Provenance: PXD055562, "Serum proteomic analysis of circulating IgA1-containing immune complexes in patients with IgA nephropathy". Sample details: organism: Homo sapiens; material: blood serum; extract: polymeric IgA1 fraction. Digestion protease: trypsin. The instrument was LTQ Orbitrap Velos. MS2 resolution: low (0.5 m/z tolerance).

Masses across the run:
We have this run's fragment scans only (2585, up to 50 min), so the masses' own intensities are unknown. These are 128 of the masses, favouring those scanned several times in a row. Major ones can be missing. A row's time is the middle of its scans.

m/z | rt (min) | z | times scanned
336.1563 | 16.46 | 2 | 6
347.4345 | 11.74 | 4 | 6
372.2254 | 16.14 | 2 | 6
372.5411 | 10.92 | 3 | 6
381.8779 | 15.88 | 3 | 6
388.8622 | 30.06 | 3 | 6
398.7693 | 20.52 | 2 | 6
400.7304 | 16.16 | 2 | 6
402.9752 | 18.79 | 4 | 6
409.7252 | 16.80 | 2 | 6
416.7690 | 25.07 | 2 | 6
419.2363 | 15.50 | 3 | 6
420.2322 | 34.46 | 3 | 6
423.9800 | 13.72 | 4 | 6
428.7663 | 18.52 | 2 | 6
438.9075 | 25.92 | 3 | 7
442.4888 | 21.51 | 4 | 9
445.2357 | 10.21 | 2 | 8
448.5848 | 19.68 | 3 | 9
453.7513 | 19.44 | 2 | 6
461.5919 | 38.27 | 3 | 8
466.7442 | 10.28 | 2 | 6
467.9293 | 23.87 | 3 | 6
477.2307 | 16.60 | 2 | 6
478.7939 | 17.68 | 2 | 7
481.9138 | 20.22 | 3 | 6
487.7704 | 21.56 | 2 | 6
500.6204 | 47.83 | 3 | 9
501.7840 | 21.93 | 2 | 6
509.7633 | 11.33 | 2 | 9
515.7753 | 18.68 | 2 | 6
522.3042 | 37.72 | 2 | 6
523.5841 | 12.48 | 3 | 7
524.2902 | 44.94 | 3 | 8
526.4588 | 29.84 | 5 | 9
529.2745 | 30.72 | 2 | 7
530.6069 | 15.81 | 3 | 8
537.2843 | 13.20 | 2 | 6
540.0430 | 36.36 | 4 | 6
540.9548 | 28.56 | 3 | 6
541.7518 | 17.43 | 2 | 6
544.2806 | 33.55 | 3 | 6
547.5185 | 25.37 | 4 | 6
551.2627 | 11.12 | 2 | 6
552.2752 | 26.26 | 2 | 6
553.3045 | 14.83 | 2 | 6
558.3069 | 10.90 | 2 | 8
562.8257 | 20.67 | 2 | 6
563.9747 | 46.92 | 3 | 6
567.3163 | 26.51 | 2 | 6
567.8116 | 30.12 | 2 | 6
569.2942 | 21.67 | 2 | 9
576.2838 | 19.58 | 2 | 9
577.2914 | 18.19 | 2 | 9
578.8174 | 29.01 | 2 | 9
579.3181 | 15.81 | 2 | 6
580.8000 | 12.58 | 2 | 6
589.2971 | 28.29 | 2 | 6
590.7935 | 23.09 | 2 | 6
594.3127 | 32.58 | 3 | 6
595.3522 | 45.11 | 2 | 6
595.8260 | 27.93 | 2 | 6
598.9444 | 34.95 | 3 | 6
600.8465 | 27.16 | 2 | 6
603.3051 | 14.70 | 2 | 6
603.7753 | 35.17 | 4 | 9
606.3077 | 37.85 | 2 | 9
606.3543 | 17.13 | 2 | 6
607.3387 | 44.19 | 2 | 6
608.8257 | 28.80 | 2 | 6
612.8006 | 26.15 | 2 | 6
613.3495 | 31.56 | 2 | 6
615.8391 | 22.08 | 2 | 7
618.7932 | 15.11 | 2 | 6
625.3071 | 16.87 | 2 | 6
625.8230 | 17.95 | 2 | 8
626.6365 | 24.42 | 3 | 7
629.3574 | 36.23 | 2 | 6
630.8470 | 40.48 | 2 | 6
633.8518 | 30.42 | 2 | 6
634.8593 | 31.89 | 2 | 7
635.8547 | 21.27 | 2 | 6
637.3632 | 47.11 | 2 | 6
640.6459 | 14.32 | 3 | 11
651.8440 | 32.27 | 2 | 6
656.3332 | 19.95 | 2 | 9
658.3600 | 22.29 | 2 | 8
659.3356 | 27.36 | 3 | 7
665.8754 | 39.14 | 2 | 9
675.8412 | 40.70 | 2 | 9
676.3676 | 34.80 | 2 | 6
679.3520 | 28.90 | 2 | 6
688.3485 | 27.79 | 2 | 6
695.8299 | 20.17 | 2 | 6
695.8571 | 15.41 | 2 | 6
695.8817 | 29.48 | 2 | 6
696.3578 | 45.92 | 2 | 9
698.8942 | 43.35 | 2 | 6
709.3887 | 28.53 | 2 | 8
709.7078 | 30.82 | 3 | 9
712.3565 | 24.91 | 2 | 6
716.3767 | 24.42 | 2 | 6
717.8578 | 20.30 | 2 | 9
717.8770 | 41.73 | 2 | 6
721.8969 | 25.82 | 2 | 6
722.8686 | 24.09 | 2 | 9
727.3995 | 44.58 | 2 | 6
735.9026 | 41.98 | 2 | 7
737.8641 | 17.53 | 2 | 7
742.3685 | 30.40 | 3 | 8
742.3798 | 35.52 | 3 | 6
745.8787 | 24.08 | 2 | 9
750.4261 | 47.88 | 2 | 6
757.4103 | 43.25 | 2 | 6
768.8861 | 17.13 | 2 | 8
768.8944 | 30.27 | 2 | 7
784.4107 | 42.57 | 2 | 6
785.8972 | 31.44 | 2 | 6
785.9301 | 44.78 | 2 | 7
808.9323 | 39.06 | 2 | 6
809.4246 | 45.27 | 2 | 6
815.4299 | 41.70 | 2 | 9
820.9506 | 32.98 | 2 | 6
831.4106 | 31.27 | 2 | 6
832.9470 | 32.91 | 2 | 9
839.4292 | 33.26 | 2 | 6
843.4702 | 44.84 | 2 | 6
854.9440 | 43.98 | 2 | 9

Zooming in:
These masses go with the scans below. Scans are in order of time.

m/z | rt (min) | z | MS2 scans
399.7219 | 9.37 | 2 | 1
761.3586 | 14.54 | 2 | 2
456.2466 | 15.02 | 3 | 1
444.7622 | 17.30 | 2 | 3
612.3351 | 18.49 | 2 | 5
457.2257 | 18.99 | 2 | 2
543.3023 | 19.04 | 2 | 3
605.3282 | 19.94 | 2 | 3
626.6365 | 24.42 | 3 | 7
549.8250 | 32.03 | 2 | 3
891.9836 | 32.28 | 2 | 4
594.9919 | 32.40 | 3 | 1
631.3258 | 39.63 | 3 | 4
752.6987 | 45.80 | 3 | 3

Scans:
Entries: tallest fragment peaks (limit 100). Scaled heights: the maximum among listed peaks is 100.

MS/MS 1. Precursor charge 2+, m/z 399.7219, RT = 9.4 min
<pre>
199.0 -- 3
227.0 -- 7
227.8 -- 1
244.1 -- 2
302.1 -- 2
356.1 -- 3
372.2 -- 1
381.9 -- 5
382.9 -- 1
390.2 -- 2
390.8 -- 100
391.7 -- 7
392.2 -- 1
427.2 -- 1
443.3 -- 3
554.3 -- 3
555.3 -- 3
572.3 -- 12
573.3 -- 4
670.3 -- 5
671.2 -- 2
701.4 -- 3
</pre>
Top candidate: PEEAKPK (confident, 99%)
Fragment ions: 199.0 a2, 356.1 b3, 372.2 y3, 390.8 parent-H2O^2, 427.2 b4, 443.3 y4, 554.3 y5-H2O, 572.3 y5, 573.3 y5 M+1, 701.4 y6

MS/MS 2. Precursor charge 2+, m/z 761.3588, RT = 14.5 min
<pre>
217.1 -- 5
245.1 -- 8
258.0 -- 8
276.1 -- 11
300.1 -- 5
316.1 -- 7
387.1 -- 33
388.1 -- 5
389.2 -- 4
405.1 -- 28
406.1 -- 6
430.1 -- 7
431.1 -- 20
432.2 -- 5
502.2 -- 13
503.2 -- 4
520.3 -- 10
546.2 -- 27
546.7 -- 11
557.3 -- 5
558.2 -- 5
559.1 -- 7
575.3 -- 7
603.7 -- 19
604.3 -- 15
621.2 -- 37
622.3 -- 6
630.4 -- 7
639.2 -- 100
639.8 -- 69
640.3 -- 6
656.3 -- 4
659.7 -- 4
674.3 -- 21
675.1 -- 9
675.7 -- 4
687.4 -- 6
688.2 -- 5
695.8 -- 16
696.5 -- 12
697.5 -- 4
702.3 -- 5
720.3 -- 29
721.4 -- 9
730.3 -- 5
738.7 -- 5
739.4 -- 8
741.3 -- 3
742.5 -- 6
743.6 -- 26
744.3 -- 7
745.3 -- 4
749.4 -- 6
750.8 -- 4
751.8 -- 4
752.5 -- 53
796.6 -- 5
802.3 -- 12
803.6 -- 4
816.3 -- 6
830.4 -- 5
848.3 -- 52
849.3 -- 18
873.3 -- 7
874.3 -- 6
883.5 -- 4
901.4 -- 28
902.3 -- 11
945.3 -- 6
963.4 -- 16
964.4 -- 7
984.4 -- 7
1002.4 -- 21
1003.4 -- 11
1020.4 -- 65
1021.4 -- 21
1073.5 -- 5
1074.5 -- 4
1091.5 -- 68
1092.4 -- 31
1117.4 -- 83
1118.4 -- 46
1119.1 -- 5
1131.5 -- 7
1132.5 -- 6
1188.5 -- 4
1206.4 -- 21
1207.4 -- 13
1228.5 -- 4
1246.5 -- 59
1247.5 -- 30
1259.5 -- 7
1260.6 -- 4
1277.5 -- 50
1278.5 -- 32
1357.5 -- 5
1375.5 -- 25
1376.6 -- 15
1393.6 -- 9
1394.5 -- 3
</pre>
Top candidate: MIADAGDKVTDEEK (fairly confident, 90%); alternatively MIADAGDKVTEDEK (doubtful, 10%)
Different peptides fit this precursor.
Fragment ions, taking the likeliest candidate: 217.1 a2, 245.1 b2, 258.0 y2-H2O, 276.1 y2, 316.1 b3, 387.1 y3-H2O, 405.1 y3, 406.1 y3 M+1, 431.1 b4, 432.2 b4 M+1, 502.2 b5, 520.3 y4, 546.2 y10^2, 559.1 b6, 603.7 y11^2, 621.2 y5, 622.3 y5 M+1, 639.2 y12^2, 656.3 b7-H2O, 674.3 b7, 675.1 b7 M+1, 695.8 y13^2, 702.3 y6-H2O, 720.3 y6, 721.4 y6 M+1, 752.5 parent-H2O^2, 802.3 b8, 830.4 y7-H2O, 848.3 y7, 849.3 y7 M+1, 883.5 b9-H2O, 901.4 b9, 902.3 b9 M+1, 945.3 y8-H2O, 963.4 y8, 964.4 y8 M+1, 984.4 b10-H2O, 1002.4 b10, 1020.4 y9, 1021.4 y9 M+1, 1073.5 y10-H2O, 1091.5 y10, 1092.4 y10 M+1, 1117.4 b11, 1118.4 b11 M+1, 1188.5 y11-H2O, 1206.4 y11, 1207.4 y11 M+1, 1228.5 b12-H2O, 1246.5 b12, 1247.5 b12 M+1, 1259.5 y12-H2O, 1277.5 y12, 1278.5 y12 M+1, 1357.5 b13-H2O, 1375.5 b13, 1376.6 b13 M+1

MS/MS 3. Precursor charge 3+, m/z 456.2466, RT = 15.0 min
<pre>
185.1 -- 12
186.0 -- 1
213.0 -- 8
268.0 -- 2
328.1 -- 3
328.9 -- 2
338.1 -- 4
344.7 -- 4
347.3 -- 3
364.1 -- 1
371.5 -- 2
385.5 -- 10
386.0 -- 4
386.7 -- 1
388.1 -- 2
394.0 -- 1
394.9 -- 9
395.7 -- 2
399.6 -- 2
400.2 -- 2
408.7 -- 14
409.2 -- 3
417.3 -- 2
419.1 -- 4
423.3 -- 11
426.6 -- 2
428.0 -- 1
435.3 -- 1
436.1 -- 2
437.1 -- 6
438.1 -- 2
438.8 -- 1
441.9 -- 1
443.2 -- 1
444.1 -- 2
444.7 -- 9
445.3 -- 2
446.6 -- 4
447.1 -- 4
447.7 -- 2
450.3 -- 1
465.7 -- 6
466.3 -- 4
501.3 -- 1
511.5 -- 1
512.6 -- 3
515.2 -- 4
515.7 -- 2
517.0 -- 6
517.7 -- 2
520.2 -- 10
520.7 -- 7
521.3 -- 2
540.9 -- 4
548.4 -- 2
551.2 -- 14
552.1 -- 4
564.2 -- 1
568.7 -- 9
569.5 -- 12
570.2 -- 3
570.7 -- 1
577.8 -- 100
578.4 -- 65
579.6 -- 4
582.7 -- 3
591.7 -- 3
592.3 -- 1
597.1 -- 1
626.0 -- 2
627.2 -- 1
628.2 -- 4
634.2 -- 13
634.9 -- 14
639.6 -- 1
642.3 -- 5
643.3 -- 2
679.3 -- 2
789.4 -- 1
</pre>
Top candidate: VIDHLTHNVYR (confident, 99%)
Fragment ions: 185.1 a2, 213.0 b2, 328.1 b3, 338.1 y2, 344.7 y5^2, 385.5 y9^3, 394.9 y6^2, 408.7 b7^2, 423.3 y10^3, 465.7 b8^2, 515.2 b9^2, 520.2 y8^2, 551.2 y4, 552.1 y4 M+1, 568.7 y9-H2O^2, 577.8 y9^2, 634.2 y10^2, 679.3 b6

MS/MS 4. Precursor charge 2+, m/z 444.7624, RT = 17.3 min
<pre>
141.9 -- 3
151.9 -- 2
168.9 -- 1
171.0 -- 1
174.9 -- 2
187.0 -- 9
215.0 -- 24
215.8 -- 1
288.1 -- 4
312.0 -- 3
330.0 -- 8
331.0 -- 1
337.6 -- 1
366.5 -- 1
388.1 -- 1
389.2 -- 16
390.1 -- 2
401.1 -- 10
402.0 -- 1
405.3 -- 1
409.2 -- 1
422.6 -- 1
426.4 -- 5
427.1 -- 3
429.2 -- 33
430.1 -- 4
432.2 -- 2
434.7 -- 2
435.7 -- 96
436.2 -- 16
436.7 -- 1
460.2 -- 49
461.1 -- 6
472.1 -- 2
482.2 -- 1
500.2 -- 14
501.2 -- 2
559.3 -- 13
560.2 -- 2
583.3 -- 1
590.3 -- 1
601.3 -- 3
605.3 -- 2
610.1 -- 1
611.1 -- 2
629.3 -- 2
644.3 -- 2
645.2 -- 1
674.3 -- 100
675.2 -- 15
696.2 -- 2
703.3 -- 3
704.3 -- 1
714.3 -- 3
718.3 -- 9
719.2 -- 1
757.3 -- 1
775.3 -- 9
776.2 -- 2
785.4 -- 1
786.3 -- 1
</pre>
Top candidate: LTDVATLR (confident, 99%)
Fragment ions: 174.9 y1, 187.0 a2, 215.0 b2, 288.1 y2, 312.0 b3-H2O, 330.0 b3, 389.2 y3, 390.1 y3 M+1, 401.1 a4, 429.2 b4, 430.1 b4 M+1, 435.7 parent-H2O^2, 460.2 y4, 461.1 y4 M+1, 472.1 a5, 500.2 b5, 501.2 b5 M+1, 559.3 y5, 560.2 y5 M+1, 601.3 b6, 674.3 y6, 675.2 y6 M+1, 714.3 b7, 775.3 y7, 776.2 y7 M+1

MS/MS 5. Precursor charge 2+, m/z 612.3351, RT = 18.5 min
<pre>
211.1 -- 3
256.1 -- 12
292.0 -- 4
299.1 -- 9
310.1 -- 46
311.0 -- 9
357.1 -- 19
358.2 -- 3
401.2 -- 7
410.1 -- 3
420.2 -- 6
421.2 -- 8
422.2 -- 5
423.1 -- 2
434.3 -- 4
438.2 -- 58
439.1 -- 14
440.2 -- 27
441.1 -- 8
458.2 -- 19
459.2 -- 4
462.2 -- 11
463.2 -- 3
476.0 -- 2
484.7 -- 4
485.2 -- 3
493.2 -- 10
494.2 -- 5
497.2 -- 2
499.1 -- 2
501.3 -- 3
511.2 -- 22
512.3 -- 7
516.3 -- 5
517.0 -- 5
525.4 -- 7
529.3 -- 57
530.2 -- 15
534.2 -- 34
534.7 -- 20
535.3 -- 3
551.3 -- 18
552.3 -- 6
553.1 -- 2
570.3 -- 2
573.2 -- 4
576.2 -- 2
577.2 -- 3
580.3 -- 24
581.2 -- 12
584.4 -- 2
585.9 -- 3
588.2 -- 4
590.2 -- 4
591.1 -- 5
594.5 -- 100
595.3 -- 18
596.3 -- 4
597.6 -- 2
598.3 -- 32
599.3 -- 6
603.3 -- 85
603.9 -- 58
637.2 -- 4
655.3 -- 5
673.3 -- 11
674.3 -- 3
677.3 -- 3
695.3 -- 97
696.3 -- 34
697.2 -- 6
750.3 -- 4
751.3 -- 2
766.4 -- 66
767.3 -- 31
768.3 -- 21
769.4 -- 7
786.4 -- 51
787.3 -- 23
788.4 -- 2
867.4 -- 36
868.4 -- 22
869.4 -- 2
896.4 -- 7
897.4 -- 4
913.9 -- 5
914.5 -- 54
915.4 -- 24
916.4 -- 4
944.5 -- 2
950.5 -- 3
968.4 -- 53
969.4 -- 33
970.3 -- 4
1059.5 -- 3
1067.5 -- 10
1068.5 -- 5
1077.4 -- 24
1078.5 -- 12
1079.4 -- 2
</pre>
Top candidate: not identified

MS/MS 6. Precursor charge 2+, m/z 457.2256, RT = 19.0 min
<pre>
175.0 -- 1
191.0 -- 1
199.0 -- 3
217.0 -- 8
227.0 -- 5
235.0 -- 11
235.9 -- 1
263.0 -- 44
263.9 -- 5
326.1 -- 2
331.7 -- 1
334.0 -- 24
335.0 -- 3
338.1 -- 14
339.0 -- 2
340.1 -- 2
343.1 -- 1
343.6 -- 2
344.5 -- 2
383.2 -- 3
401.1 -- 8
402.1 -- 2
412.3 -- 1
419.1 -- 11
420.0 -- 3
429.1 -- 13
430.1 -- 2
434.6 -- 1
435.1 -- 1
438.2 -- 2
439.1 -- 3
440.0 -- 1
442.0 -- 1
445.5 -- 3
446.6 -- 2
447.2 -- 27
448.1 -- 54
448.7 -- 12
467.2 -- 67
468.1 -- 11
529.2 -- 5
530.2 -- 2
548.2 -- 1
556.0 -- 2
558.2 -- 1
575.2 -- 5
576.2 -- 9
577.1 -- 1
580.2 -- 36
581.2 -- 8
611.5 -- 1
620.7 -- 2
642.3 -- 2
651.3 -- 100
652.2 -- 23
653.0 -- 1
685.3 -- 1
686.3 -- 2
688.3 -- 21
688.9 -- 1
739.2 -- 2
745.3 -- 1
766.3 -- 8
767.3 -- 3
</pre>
Top candidate: FDAIEYR (confident, 99%)
Fragment ions: 235.0 a2, 263.0 b2, 334.0 b3, 338.1 y2, 419.1 a4, 429.1 b4-H2O, 430.1 b4-H2O M+1, 447.2 b4, 448.1 parent-H2O^2, 467.2 y3, 468.1 y3 M+1, 576.2 b5, 577.1 b5 M+1, 580.2 y4, 581.2 y4 M+1, 651.3 y5, 652.2 y5 M+1, 766.3 y6, 767.3 y6 M+1

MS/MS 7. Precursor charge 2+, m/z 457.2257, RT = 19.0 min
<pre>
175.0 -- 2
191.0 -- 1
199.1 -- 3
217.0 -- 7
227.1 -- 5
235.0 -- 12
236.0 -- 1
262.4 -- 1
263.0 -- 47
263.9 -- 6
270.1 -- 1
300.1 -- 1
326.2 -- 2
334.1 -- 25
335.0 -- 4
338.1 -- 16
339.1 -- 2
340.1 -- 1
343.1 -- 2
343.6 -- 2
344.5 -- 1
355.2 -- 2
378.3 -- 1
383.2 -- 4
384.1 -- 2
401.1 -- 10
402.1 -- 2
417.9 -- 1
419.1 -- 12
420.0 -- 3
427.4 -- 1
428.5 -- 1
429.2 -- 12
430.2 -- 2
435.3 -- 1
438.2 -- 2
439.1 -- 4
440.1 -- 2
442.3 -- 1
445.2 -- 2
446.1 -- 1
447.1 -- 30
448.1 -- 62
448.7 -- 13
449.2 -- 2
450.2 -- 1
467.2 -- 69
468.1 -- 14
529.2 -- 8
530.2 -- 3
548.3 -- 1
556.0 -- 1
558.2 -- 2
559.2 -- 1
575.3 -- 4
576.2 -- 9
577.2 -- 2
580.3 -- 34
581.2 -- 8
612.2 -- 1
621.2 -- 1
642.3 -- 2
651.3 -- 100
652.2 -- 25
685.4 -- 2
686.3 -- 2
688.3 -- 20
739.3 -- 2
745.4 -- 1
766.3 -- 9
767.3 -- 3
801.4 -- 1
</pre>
Same precursor as scan 6 and at about the same time. The peaks in common include that scan's b3, b4, b5, y2, y3, y4, y5 and y6.
Top candidate: FDAIEYR (confident, 99%)
Fragment ions: 235.0 a2, 263.0 b2, 334.1 b3, 338.1 y2, 419.1 a4, 429.2 b4-H2O, 430.2 b4-H2O M+1, 447.1 b4, 448.1 parent-H2O^2, 467.2 y3, 468.1 y3 M+1, 576.2 b5, 577.2 b5 M+1, 580.3 y4, 581.2 y4 M+1, 651.3 y5, 652.2 y5 M+1, 766.3 y6, 767.3 y6 M+1

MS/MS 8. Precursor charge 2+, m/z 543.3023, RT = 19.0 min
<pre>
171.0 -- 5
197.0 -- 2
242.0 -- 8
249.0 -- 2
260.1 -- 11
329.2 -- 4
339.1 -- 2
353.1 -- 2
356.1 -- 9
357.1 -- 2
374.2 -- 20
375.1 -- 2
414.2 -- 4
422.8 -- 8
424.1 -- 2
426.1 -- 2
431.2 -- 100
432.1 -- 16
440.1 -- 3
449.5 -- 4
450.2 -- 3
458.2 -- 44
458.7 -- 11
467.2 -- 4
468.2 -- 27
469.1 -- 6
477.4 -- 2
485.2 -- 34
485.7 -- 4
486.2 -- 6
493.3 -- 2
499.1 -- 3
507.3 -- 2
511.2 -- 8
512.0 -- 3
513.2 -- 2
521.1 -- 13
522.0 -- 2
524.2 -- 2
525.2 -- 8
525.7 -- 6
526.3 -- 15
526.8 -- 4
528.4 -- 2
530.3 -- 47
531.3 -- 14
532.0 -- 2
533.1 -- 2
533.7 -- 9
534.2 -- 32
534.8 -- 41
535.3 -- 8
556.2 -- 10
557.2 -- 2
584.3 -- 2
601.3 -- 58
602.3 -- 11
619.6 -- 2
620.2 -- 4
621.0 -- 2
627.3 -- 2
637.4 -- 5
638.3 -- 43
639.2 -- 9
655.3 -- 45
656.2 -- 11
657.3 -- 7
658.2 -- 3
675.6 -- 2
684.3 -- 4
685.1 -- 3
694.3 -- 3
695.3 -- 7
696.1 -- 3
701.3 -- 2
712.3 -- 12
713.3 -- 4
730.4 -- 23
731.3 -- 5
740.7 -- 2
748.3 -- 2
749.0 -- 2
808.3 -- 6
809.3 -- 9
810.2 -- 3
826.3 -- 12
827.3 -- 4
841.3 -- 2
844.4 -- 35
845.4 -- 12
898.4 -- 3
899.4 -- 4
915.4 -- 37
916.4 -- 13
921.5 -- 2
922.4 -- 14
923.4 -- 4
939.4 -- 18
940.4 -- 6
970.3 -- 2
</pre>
Top candidate: GLANEAVGNIK (confident, 99%)
Fragment ions: 171.0 b2, 242.0 b3, 260.1 y2, 356.1 b4, 374.2 y3, 375.1 y3 M+1, 431.2 y4, 432.1 y4 M+1, 458.2 y9^2, 467.2 b5-H2O, 468.2 b5-NH3, 469.1 b5-NH3 M+1, 485.2 b5, 530.3 y5, 531.3 y5 M+1, 534.2 parent-H2O^2, 556.2 b6, 557.2 b6 M+1, 601.3 y6, 602.3 y6 M+1, 638.3 b7-NH3, 639.2 b7-NH3 M+1, 655.3 b7, 656.2 b7 M+1, 684.3 a8, 694.3 b8-H2O, 695.3 b8-NH3, 696.1 b8-NH3 M+1, 712.3 b8, 730.4 y7, 731.3 y7 M+1, 808.3 b9-H2O, 809.3 b9-NH3, 810.2 b9-NH3 M+1, 826.3 b9, 844.4 y8, 845.4 y8 M+1, 898.4 y9-NH3, 915.4 y9, 916.4 y9 M+1, 922.4 b10-NH3, 923.4 b10-NH3 M+1, 939.4 b10, 940.4 b10 M+1

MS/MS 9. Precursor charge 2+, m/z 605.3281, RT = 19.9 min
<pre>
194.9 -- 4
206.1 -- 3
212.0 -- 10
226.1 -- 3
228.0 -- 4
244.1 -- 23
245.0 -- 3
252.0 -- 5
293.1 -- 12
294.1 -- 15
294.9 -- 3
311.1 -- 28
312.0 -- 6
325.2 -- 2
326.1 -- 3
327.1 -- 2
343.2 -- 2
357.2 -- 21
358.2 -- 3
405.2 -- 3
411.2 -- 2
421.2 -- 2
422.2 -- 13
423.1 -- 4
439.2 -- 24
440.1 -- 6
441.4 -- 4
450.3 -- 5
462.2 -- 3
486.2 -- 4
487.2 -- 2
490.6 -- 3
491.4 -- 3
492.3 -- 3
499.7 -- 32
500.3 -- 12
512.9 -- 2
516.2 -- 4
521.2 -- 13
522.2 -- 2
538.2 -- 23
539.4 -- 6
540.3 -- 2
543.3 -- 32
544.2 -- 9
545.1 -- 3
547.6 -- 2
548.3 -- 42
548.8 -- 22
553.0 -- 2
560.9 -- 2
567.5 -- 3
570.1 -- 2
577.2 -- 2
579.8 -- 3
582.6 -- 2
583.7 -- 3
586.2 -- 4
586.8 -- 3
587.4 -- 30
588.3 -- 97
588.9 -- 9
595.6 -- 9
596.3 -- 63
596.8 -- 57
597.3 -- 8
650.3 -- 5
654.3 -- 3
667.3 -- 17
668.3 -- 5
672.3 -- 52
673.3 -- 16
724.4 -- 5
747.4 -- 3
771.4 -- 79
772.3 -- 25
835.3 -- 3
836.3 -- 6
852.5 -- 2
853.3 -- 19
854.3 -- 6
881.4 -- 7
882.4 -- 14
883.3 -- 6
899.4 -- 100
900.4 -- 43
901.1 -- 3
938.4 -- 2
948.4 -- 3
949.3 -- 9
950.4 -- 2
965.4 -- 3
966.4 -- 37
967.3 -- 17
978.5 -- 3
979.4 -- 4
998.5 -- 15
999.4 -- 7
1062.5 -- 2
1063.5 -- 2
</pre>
Top candidate: NPVQVEGELPK (confident, 99%)
Fragment ions: 194.9 b2-NH3, 212.0 b2, 226.1 y2-H2O, 244.1 y2, 293.1 b3-H2O, 294.1 b3-NH3, 311.1 b3, 357.2 y3, 358.2 y3 M+1, 411.2 a4, 421.2 b4-H2O, 422.2 b4-NH3, 423.1 b4-NH3 M+1, 439.2 b4, 440.1 b4 M+1, 486.2 y4, 499.7 y9^2, 521.2 b5-NH3, 522.2 b5-NH3 M+1, 538.2 b5, 539.4 b5 M+1, 543.3 y5, 544.2 y5 M+1, 548.3 y10^2, 596.3 parent-H2O^2, 650.3 b6-NH3, 654.3 y6-H2O, 667.3 b6, 668.3 b6 M+1, 672.3 y6, 673.3 y6 M+1, 724.4 b7, 771.4 y7, 772.3 y7 M+1, 835.3 b8-H2O, 836.3 b8-NH3, 853.3 b8, 854.3 b8 M+1, 881.4 y8-H2O, 882.4 y8-NH3, 883.3 y8-NH3 M+1, 899.4 y8, 900.4 y8 M+1, 938.4 a9, 948.4 b9-H2O, 949.3 b9-NH3, 950.4 b9-NH3 M+1, 966.4 b9, 967.3 b9 M+1, 998.5 y9, 999.4 y9 M+1, 1063.5 b10

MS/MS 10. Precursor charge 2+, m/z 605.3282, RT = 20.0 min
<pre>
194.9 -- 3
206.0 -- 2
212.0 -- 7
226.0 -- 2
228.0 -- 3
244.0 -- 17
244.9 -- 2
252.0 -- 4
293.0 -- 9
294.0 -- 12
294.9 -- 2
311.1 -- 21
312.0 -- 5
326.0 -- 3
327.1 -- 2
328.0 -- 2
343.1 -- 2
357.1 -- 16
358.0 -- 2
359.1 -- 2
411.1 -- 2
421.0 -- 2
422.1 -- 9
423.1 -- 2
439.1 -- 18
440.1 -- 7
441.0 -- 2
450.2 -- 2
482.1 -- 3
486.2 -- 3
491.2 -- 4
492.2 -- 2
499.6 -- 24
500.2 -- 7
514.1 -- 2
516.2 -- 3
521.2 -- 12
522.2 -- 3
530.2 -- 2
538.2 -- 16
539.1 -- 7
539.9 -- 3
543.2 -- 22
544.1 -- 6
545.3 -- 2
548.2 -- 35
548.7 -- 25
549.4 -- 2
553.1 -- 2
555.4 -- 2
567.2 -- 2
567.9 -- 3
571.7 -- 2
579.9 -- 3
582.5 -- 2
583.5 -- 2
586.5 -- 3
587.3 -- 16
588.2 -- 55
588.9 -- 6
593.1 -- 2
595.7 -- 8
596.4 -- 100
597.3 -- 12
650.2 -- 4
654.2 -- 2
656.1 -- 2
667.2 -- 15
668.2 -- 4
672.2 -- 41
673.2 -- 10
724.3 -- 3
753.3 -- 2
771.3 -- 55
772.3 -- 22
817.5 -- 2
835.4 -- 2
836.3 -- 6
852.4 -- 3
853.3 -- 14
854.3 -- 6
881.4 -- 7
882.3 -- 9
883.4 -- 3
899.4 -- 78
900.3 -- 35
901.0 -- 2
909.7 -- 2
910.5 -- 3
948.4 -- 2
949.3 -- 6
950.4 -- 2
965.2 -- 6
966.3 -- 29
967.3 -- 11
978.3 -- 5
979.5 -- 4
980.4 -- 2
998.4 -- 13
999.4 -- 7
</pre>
The same precursor as scan 9 and at about the same time. Recurring here: that scan's y4, y5, y6, y7, y8, y9, y9^2 and y10^2.
Top candidate: NPVQVEGELPK (confident, 99%)
Fragment ions: 194.9 b2-NH3, 212.0 b2, 244.0 y2, 293.0 b3-H2O, 294.0 b3-NH3, 311.1 b3, 357.1 y3, 358.0 y3 M+1, 421.0 b4-H2O, 422.1 b4-NH3, 423.1 b4-NH3 M+1, 439.1 b4, 440.1 b4 M+1, 486.2 y4, 499.6 y9^2, 521.2 b5-NH3, 522.2 b5-NH3 M+1, 538.2 b5, 539.1 b5 M+1, 543.2 y5, 544.1 y5 M+1, 548.2 y10^2, 596.4 parent-H2O^2, 650.2 b6-NH3, 667.2 b6, 668.2 b6 M+1, 672.2 y6, 673.2 y6 M+1, 724.3 b7, 753.3 y7-H2O, 771.3 y7, 772.3 y7 M+1, 835.4 b8-H2O, 836.3 b8-NH3, 853.3 b8, 854.3 b8 M+1, 881.4 y8-H2O, 882.3 y8-NH3, 883.4 y8-NH3 M+1, 899.4 y8, 900.3 y8 M+1, 948.4 b9-H2O, 949.3 b9-NH3, 950.4 b9-NH3 M+1, 966.3 b9, 967.3 b9 M+1, 998.4 y9, 999.4 y9 M+1

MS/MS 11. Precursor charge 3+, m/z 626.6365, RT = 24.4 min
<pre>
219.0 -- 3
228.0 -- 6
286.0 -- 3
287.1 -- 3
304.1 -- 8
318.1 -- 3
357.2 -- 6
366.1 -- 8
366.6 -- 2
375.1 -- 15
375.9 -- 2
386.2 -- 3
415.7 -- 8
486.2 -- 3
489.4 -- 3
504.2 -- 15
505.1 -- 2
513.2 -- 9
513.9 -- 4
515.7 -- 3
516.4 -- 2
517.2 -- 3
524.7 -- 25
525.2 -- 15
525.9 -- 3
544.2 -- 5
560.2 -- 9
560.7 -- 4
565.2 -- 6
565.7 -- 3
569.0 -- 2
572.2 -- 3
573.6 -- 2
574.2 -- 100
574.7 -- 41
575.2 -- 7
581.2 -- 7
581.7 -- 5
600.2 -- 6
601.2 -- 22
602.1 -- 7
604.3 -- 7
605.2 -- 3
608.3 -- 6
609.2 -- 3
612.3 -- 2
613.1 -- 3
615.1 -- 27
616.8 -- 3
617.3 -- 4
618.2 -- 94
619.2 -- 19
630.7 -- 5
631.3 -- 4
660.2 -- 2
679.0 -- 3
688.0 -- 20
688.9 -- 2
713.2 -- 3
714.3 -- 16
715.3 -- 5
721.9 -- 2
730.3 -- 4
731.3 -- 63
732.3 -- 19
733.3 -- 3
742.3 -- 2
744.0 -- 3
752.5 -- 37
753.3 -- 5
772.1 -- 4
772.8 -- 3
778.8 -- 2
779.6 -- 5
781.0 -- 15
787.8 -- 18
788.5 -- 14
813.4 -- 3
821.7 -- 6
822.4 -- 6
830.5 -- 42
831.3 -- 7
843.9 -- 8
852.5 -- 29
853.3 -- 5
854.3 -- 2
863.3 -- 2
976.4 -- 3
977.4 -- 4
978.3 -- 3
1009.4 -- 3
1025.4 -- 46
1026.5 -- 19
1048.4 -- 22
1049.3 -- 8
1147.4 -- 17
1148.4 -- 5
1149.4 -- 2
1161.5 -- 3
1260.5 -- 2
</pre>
Top candidate: SMVTGKDEEAVLNEAER (confident, 99%)
Fragment ions: 219.0 b2, 286.0 y2-H2O, 287.1 y2-NH3, 304.1 y2, 318.1 b3, 366.1 y6^2, 375.1 y3, 486.2 y4-H2O, 504.2 y4, 505.1 y4 M+1, 524.7 b10^2, 574.2 b11^2, 600.2 y5-H2O, 601.2 y5-NH3, 602.1 y5-NH3 M+1, 604.3 b6, 605.2 b6 M+1, 618.2 y5, 619.2 y5 M+1, 688.0 b13^2, 714.3 y6-NH3, 715.3 y6-NH3 M+1, 730.3 y13^2, 731.3 y6, 732.3 y6 M+1, 752.5 b14^2, 781.0 y14^2, 787.8 b15^2, 813.4 y7-NH3, 830.5 y15^2 or y7, 852.5 b16^2, 977.4 b9, 978.3 b9 M+1, 1048.4 b10, 1049.3 b10 M+1, 1147.4 b11, 1148.4 b11 M+1, 1260.5 b12

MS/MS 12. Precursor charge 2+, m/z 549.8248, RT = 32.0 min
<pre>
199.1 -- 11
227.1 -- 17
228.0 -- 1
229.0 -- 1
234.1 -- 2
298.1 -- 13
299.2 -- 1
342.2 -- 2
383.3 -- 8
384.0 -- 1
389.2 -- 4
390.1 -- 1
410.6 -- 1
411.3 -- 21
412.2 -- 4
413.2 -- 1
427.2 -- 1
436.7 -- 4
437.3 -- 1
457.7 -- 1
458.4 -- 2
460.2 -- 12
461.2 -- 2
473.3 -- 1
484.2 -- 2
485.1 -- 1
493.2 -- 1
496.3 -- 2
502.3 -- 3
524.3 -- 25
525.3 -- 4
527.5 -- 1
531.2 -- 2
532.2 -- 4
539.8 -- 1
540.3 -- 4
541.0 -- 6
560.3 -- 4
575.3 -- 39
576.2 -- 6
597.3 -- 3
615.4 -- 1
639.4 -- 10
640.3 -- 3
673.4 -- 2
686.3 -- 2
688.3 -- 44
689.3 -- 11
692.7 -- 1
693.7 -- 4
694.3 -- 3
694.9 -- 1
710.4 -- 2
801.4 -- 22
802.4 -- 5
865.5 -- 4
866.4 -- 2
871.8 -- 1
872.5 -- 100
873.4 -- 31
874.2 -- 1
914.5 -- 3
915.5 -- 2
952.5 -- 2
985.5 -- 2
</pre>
Top candidate: IIALLDPESK (confident, 99%)
Fragment ions: 199.1 a2, 227.1 b2, 298.1 b3, 383.3 a4, 411.3 b4, 412.2 b4 M+1, 436.7 y8^2, 460.2 y4, 461.2 y4 M+1, 524.3 b5, 525.3 b5 M+1, 575.3 y5, 576.2 y5 M+1, 639.4 b6, 640.3 b6 M+1, 688.3 y6, 689.3 y6 M+1, 801.4 y7, 802.4 y7 M+1, 865.5 b8, 866.4 b8 M+1, 872.5 y8, 873.4 y8 M+1, 952.5 b9

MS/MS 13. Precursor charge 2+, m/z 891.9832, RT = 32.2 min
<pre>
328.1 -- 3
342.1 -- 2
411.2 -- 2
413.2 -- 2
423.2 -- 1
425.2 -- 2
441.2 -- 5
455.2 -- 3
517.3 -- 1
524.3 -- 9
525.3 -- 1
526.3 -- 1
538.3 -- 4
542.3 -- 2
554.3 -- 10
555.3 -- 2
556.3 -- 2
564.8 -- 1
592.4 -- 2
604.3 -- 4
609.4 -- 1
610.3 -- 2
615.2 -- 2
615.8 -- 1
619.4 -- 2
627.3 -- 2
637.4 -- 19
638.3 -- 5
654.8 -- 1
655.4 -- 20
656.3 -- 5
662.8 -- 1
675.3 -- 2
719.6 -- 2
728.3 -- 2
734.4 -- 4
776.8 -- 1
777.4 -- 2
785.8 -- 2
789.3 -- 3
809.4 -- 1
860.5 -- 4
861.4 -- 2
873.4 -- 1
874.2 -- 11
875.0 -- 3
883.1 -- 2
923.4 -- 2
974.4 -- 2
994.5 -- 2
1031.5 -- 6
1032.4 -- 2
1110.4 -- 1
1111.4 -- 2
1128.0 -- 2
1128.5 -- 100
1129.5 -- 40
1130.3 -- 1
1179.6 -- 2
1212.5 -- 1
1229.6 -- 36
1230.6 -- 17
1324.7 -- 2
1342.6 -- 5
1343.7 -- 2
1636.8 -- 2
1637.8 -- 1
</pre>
Top candidate: IVDLLTPGNANASEQLK (confident, 99%)
Fragment ions: 328.1 b3, 441.2 b4, 517.3 y4, 554.3 b5, 555.3 b5 M+1, 604.3 y5, 637.4 b6-H2O, 655.4 b6, 656.3 b6 M+1, 675.3 y6, 719.6 y14-H2O^2, 734.4 b7-H2O, 789.3 y7, 809.4 b8, 860.5 y8, 861.4 y8 M+1, 923.4 b9, 994.5 b10, 1031.5 y10, 1032.4 y10 M+1, 1111.4 y11-NH3, 1128.5 y11, 1129.5 y11 M+1, 1179.6 b12, 1229.6 y12, 1230.6 y12 M+1, 1342.6 y13, 1343.7 y13 M+1, 1636.8 b16, 1637.8 b16 M+1

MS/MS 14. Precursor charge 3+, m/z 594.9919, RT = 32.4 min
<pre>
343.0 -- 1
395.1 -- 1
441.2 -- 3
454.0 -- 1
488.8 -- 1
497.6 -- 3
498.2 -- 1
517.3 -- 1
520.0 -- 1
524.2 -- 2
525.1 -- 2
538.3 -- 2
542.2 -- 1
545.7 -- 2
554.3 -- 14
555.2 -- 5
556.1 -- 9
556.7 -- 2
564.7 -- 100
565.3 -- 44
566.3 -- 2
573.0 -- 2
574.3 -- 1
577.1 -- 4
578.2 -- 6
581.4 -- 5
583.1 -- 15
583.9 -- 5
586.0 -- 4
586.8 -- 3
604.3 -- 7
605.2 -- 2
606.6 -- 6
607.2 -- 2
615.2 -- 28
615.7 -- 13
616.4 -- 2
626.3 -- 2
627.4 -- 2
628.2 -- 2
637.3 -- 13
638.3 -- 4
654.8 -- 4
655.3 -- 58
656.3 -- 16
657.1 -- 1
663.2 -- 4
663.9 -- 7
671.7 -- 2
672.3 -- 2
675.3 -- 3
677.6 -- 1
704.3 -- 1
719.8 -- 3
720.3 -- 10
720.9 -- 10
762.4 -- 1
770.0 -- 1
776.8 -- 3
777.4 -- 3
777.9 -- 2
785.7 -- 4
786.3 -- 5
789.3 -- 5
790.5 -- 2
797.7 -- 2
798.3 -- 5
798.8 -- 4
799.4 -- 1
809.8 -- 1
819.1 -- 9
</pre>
The same neutral mass as scan 13, in a different charge state and at about the same time. The peaks in common include that scan's b4, b5, b6, y5, y6 and y7.
Top candidate: IVDLLTPGNANASEQLK (confident, 99%)
Fragment ions: 441.2 b4, 554.3 b5, 555.2 b5 M+1, 564.7 y11^2, 604.3 y5, 605.2 y5 M+1, 615.2 y12^2, 637.3 b6-H2O, 638.3 b6-H2O M+1, 655.3 b6, 656.3 b6 M+1, 675.3 y6, 789.3 y7, 790.5 y7 M+1, 819.1 b16^2

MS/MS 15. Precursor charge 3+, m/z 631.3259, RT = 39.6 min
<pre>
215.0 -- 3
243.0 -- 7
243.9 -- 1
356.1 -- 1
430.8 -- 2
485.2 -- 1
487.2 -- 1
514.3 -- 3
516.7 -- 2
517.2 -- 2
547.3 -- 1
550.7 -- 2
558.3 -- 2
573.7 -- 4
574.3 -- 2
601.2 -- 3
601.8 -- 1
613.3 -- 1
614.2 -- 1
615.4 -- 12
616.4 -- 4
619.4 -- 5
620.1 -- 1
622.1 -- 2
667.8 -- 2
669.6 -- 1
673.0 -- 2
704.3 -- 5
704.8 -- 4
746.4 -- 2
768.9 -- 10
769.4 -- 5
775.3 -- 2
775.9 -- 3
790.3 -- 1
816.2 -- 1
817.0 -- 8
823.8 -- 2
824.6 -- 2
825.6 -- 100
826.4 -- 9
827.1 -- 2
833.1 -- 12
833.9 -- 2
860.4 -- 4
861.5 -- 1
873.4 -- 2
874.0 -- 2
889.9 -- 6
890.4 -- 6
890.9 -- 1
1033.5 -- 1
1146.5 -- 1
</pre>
Top candidate: IELEDRFENMGAQLVK (confident, 99%)
Fragment ions: 215.0 a2, 243.0 b2, 516.7 b8^2, 550.7 y14^3, 573.7 b9^2, 615.4 y6, 616.4 y6 M+1, 704.3 y12^2, 746.4 y7, 768.9 y13^2, 823.8 b14^2, 825.6 y14^2, 860.4 y8, 861.5 y8 M+1, 873.4 b15^2, 889.9 y15^2, 1146.5 b9

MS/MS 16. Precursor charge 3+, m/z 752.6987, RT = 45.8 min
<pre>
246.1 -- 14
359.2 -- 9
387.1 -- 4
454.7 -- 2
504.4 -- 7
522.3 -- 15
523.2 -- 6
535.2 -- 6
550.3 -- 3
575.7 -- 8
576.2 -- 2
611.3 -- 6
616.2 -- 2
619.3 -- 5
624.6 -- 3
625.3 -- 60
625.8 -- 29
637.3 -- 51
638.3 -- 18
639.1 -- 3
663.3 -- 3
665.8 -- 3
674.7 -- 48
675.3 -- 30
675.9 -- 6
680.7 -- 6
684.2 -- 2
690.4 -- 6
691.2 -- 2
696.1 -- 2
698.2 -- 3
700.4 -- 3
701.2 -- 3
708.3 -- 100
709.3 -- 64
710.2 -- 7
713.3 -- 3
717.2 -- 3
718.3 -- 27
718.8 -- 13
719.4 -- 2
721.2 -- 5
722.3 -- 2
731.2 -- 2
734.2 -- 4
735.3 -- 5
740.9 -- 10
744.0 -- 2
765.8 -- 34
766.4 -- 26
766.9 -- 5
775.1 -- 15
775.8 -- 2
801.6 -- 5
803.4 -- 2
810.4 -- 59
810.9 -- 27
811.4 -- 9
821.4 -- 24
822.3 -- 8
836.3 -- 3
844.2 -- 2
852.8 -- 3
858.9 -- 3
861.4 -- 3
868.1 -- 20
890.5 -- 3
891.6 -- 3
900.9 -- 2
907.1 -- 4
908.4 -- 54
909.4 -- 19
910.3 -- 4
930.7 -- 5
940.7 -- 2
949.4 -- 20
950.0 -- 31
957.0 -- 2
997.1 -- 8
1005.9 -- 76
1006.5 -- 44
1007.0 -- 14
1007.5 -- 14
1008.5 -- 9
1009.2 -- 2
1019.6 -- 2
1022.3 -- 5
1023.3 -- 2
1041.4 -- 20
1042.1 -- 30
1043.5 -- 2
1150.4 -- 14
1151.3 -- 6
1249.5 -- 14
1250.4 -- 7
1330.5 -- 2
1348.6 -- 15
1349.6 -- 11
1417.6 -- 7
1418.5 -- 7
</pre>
Top candidate: FASTQGEDGEQVVSLADYLAR (confident, 99%)
Fragment ions: 246.1 y2, 359.2 y3, 454.7 y8^2, 522.3 y4, 523.2 y4 M+1, 535.2 b5, 575.7 b11^2, 616.2 b12-H2O^2, 619.3 y5-H2O, 625.3 b12^2, 637.3 y5, 638.3 y5 M+1, 665.8 b13-H2O^2, 674.7 b13^2, 690.4 y6-H2O, 691.2 y6-H2O M+1, 708.3 y6, 718.3 b14^2, 721.2 b7, 722.3 b7 M+1, 765.8 b15-H2O^2, 775.1 b15^2, 810.4 b16^2, 821.4 y7, 822.3 y7 M+1, 836.3 b8, 861.4 y16^2, 868.1 b17^2, 890.5 y8-H2O, 908.4 y8, 909.4 y8 M+1, 949.4 b18^2, 997.1 b19-H2O^2, 1005.9 b19^2, 1007.5 y9, 1008.5 y9 M+1, 1022.3 b10, 1023.3 b10 M+1, 1041.4 b20^2, 1150.4 b11, 1151.3 b11 M+1, 1249.5 b12, 1250.4 b12 M+1, 1330.5 b13-H2O, 1348.6 b13, 1349.6 b13 M+1, 1417.6 b14-H2O, 1418.5 b14-NH3

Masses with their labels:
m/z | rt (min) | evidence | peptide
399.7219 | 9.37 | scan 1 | PEEAKPK
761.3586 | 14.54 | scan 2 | MIADAGDKVTDEEK
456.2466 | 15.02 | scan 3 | VIDHLTHNVYR
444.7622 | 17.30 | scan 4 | LTDVATLR
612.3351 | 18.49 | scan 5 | unknown
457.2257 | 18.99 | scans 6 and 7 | FDAIEYR
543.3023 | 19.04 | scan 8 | GLANEAVGNIK
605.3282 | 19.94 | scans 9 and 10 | NPVQVEGELPK
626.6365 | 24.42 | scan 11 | SMVTGKDEEAVLNEAER
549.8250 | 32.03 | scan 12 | IIALLDPESK
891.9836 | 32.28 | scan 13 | IVDLLTPGNANASEQLK
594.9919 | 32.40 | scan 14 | IVDLLTPGNANASEQLK
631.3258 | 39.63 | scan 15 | IELEDRFENMGAQLVK
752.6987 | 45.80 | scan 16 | FASTQGEDGEQVVSLADYLAR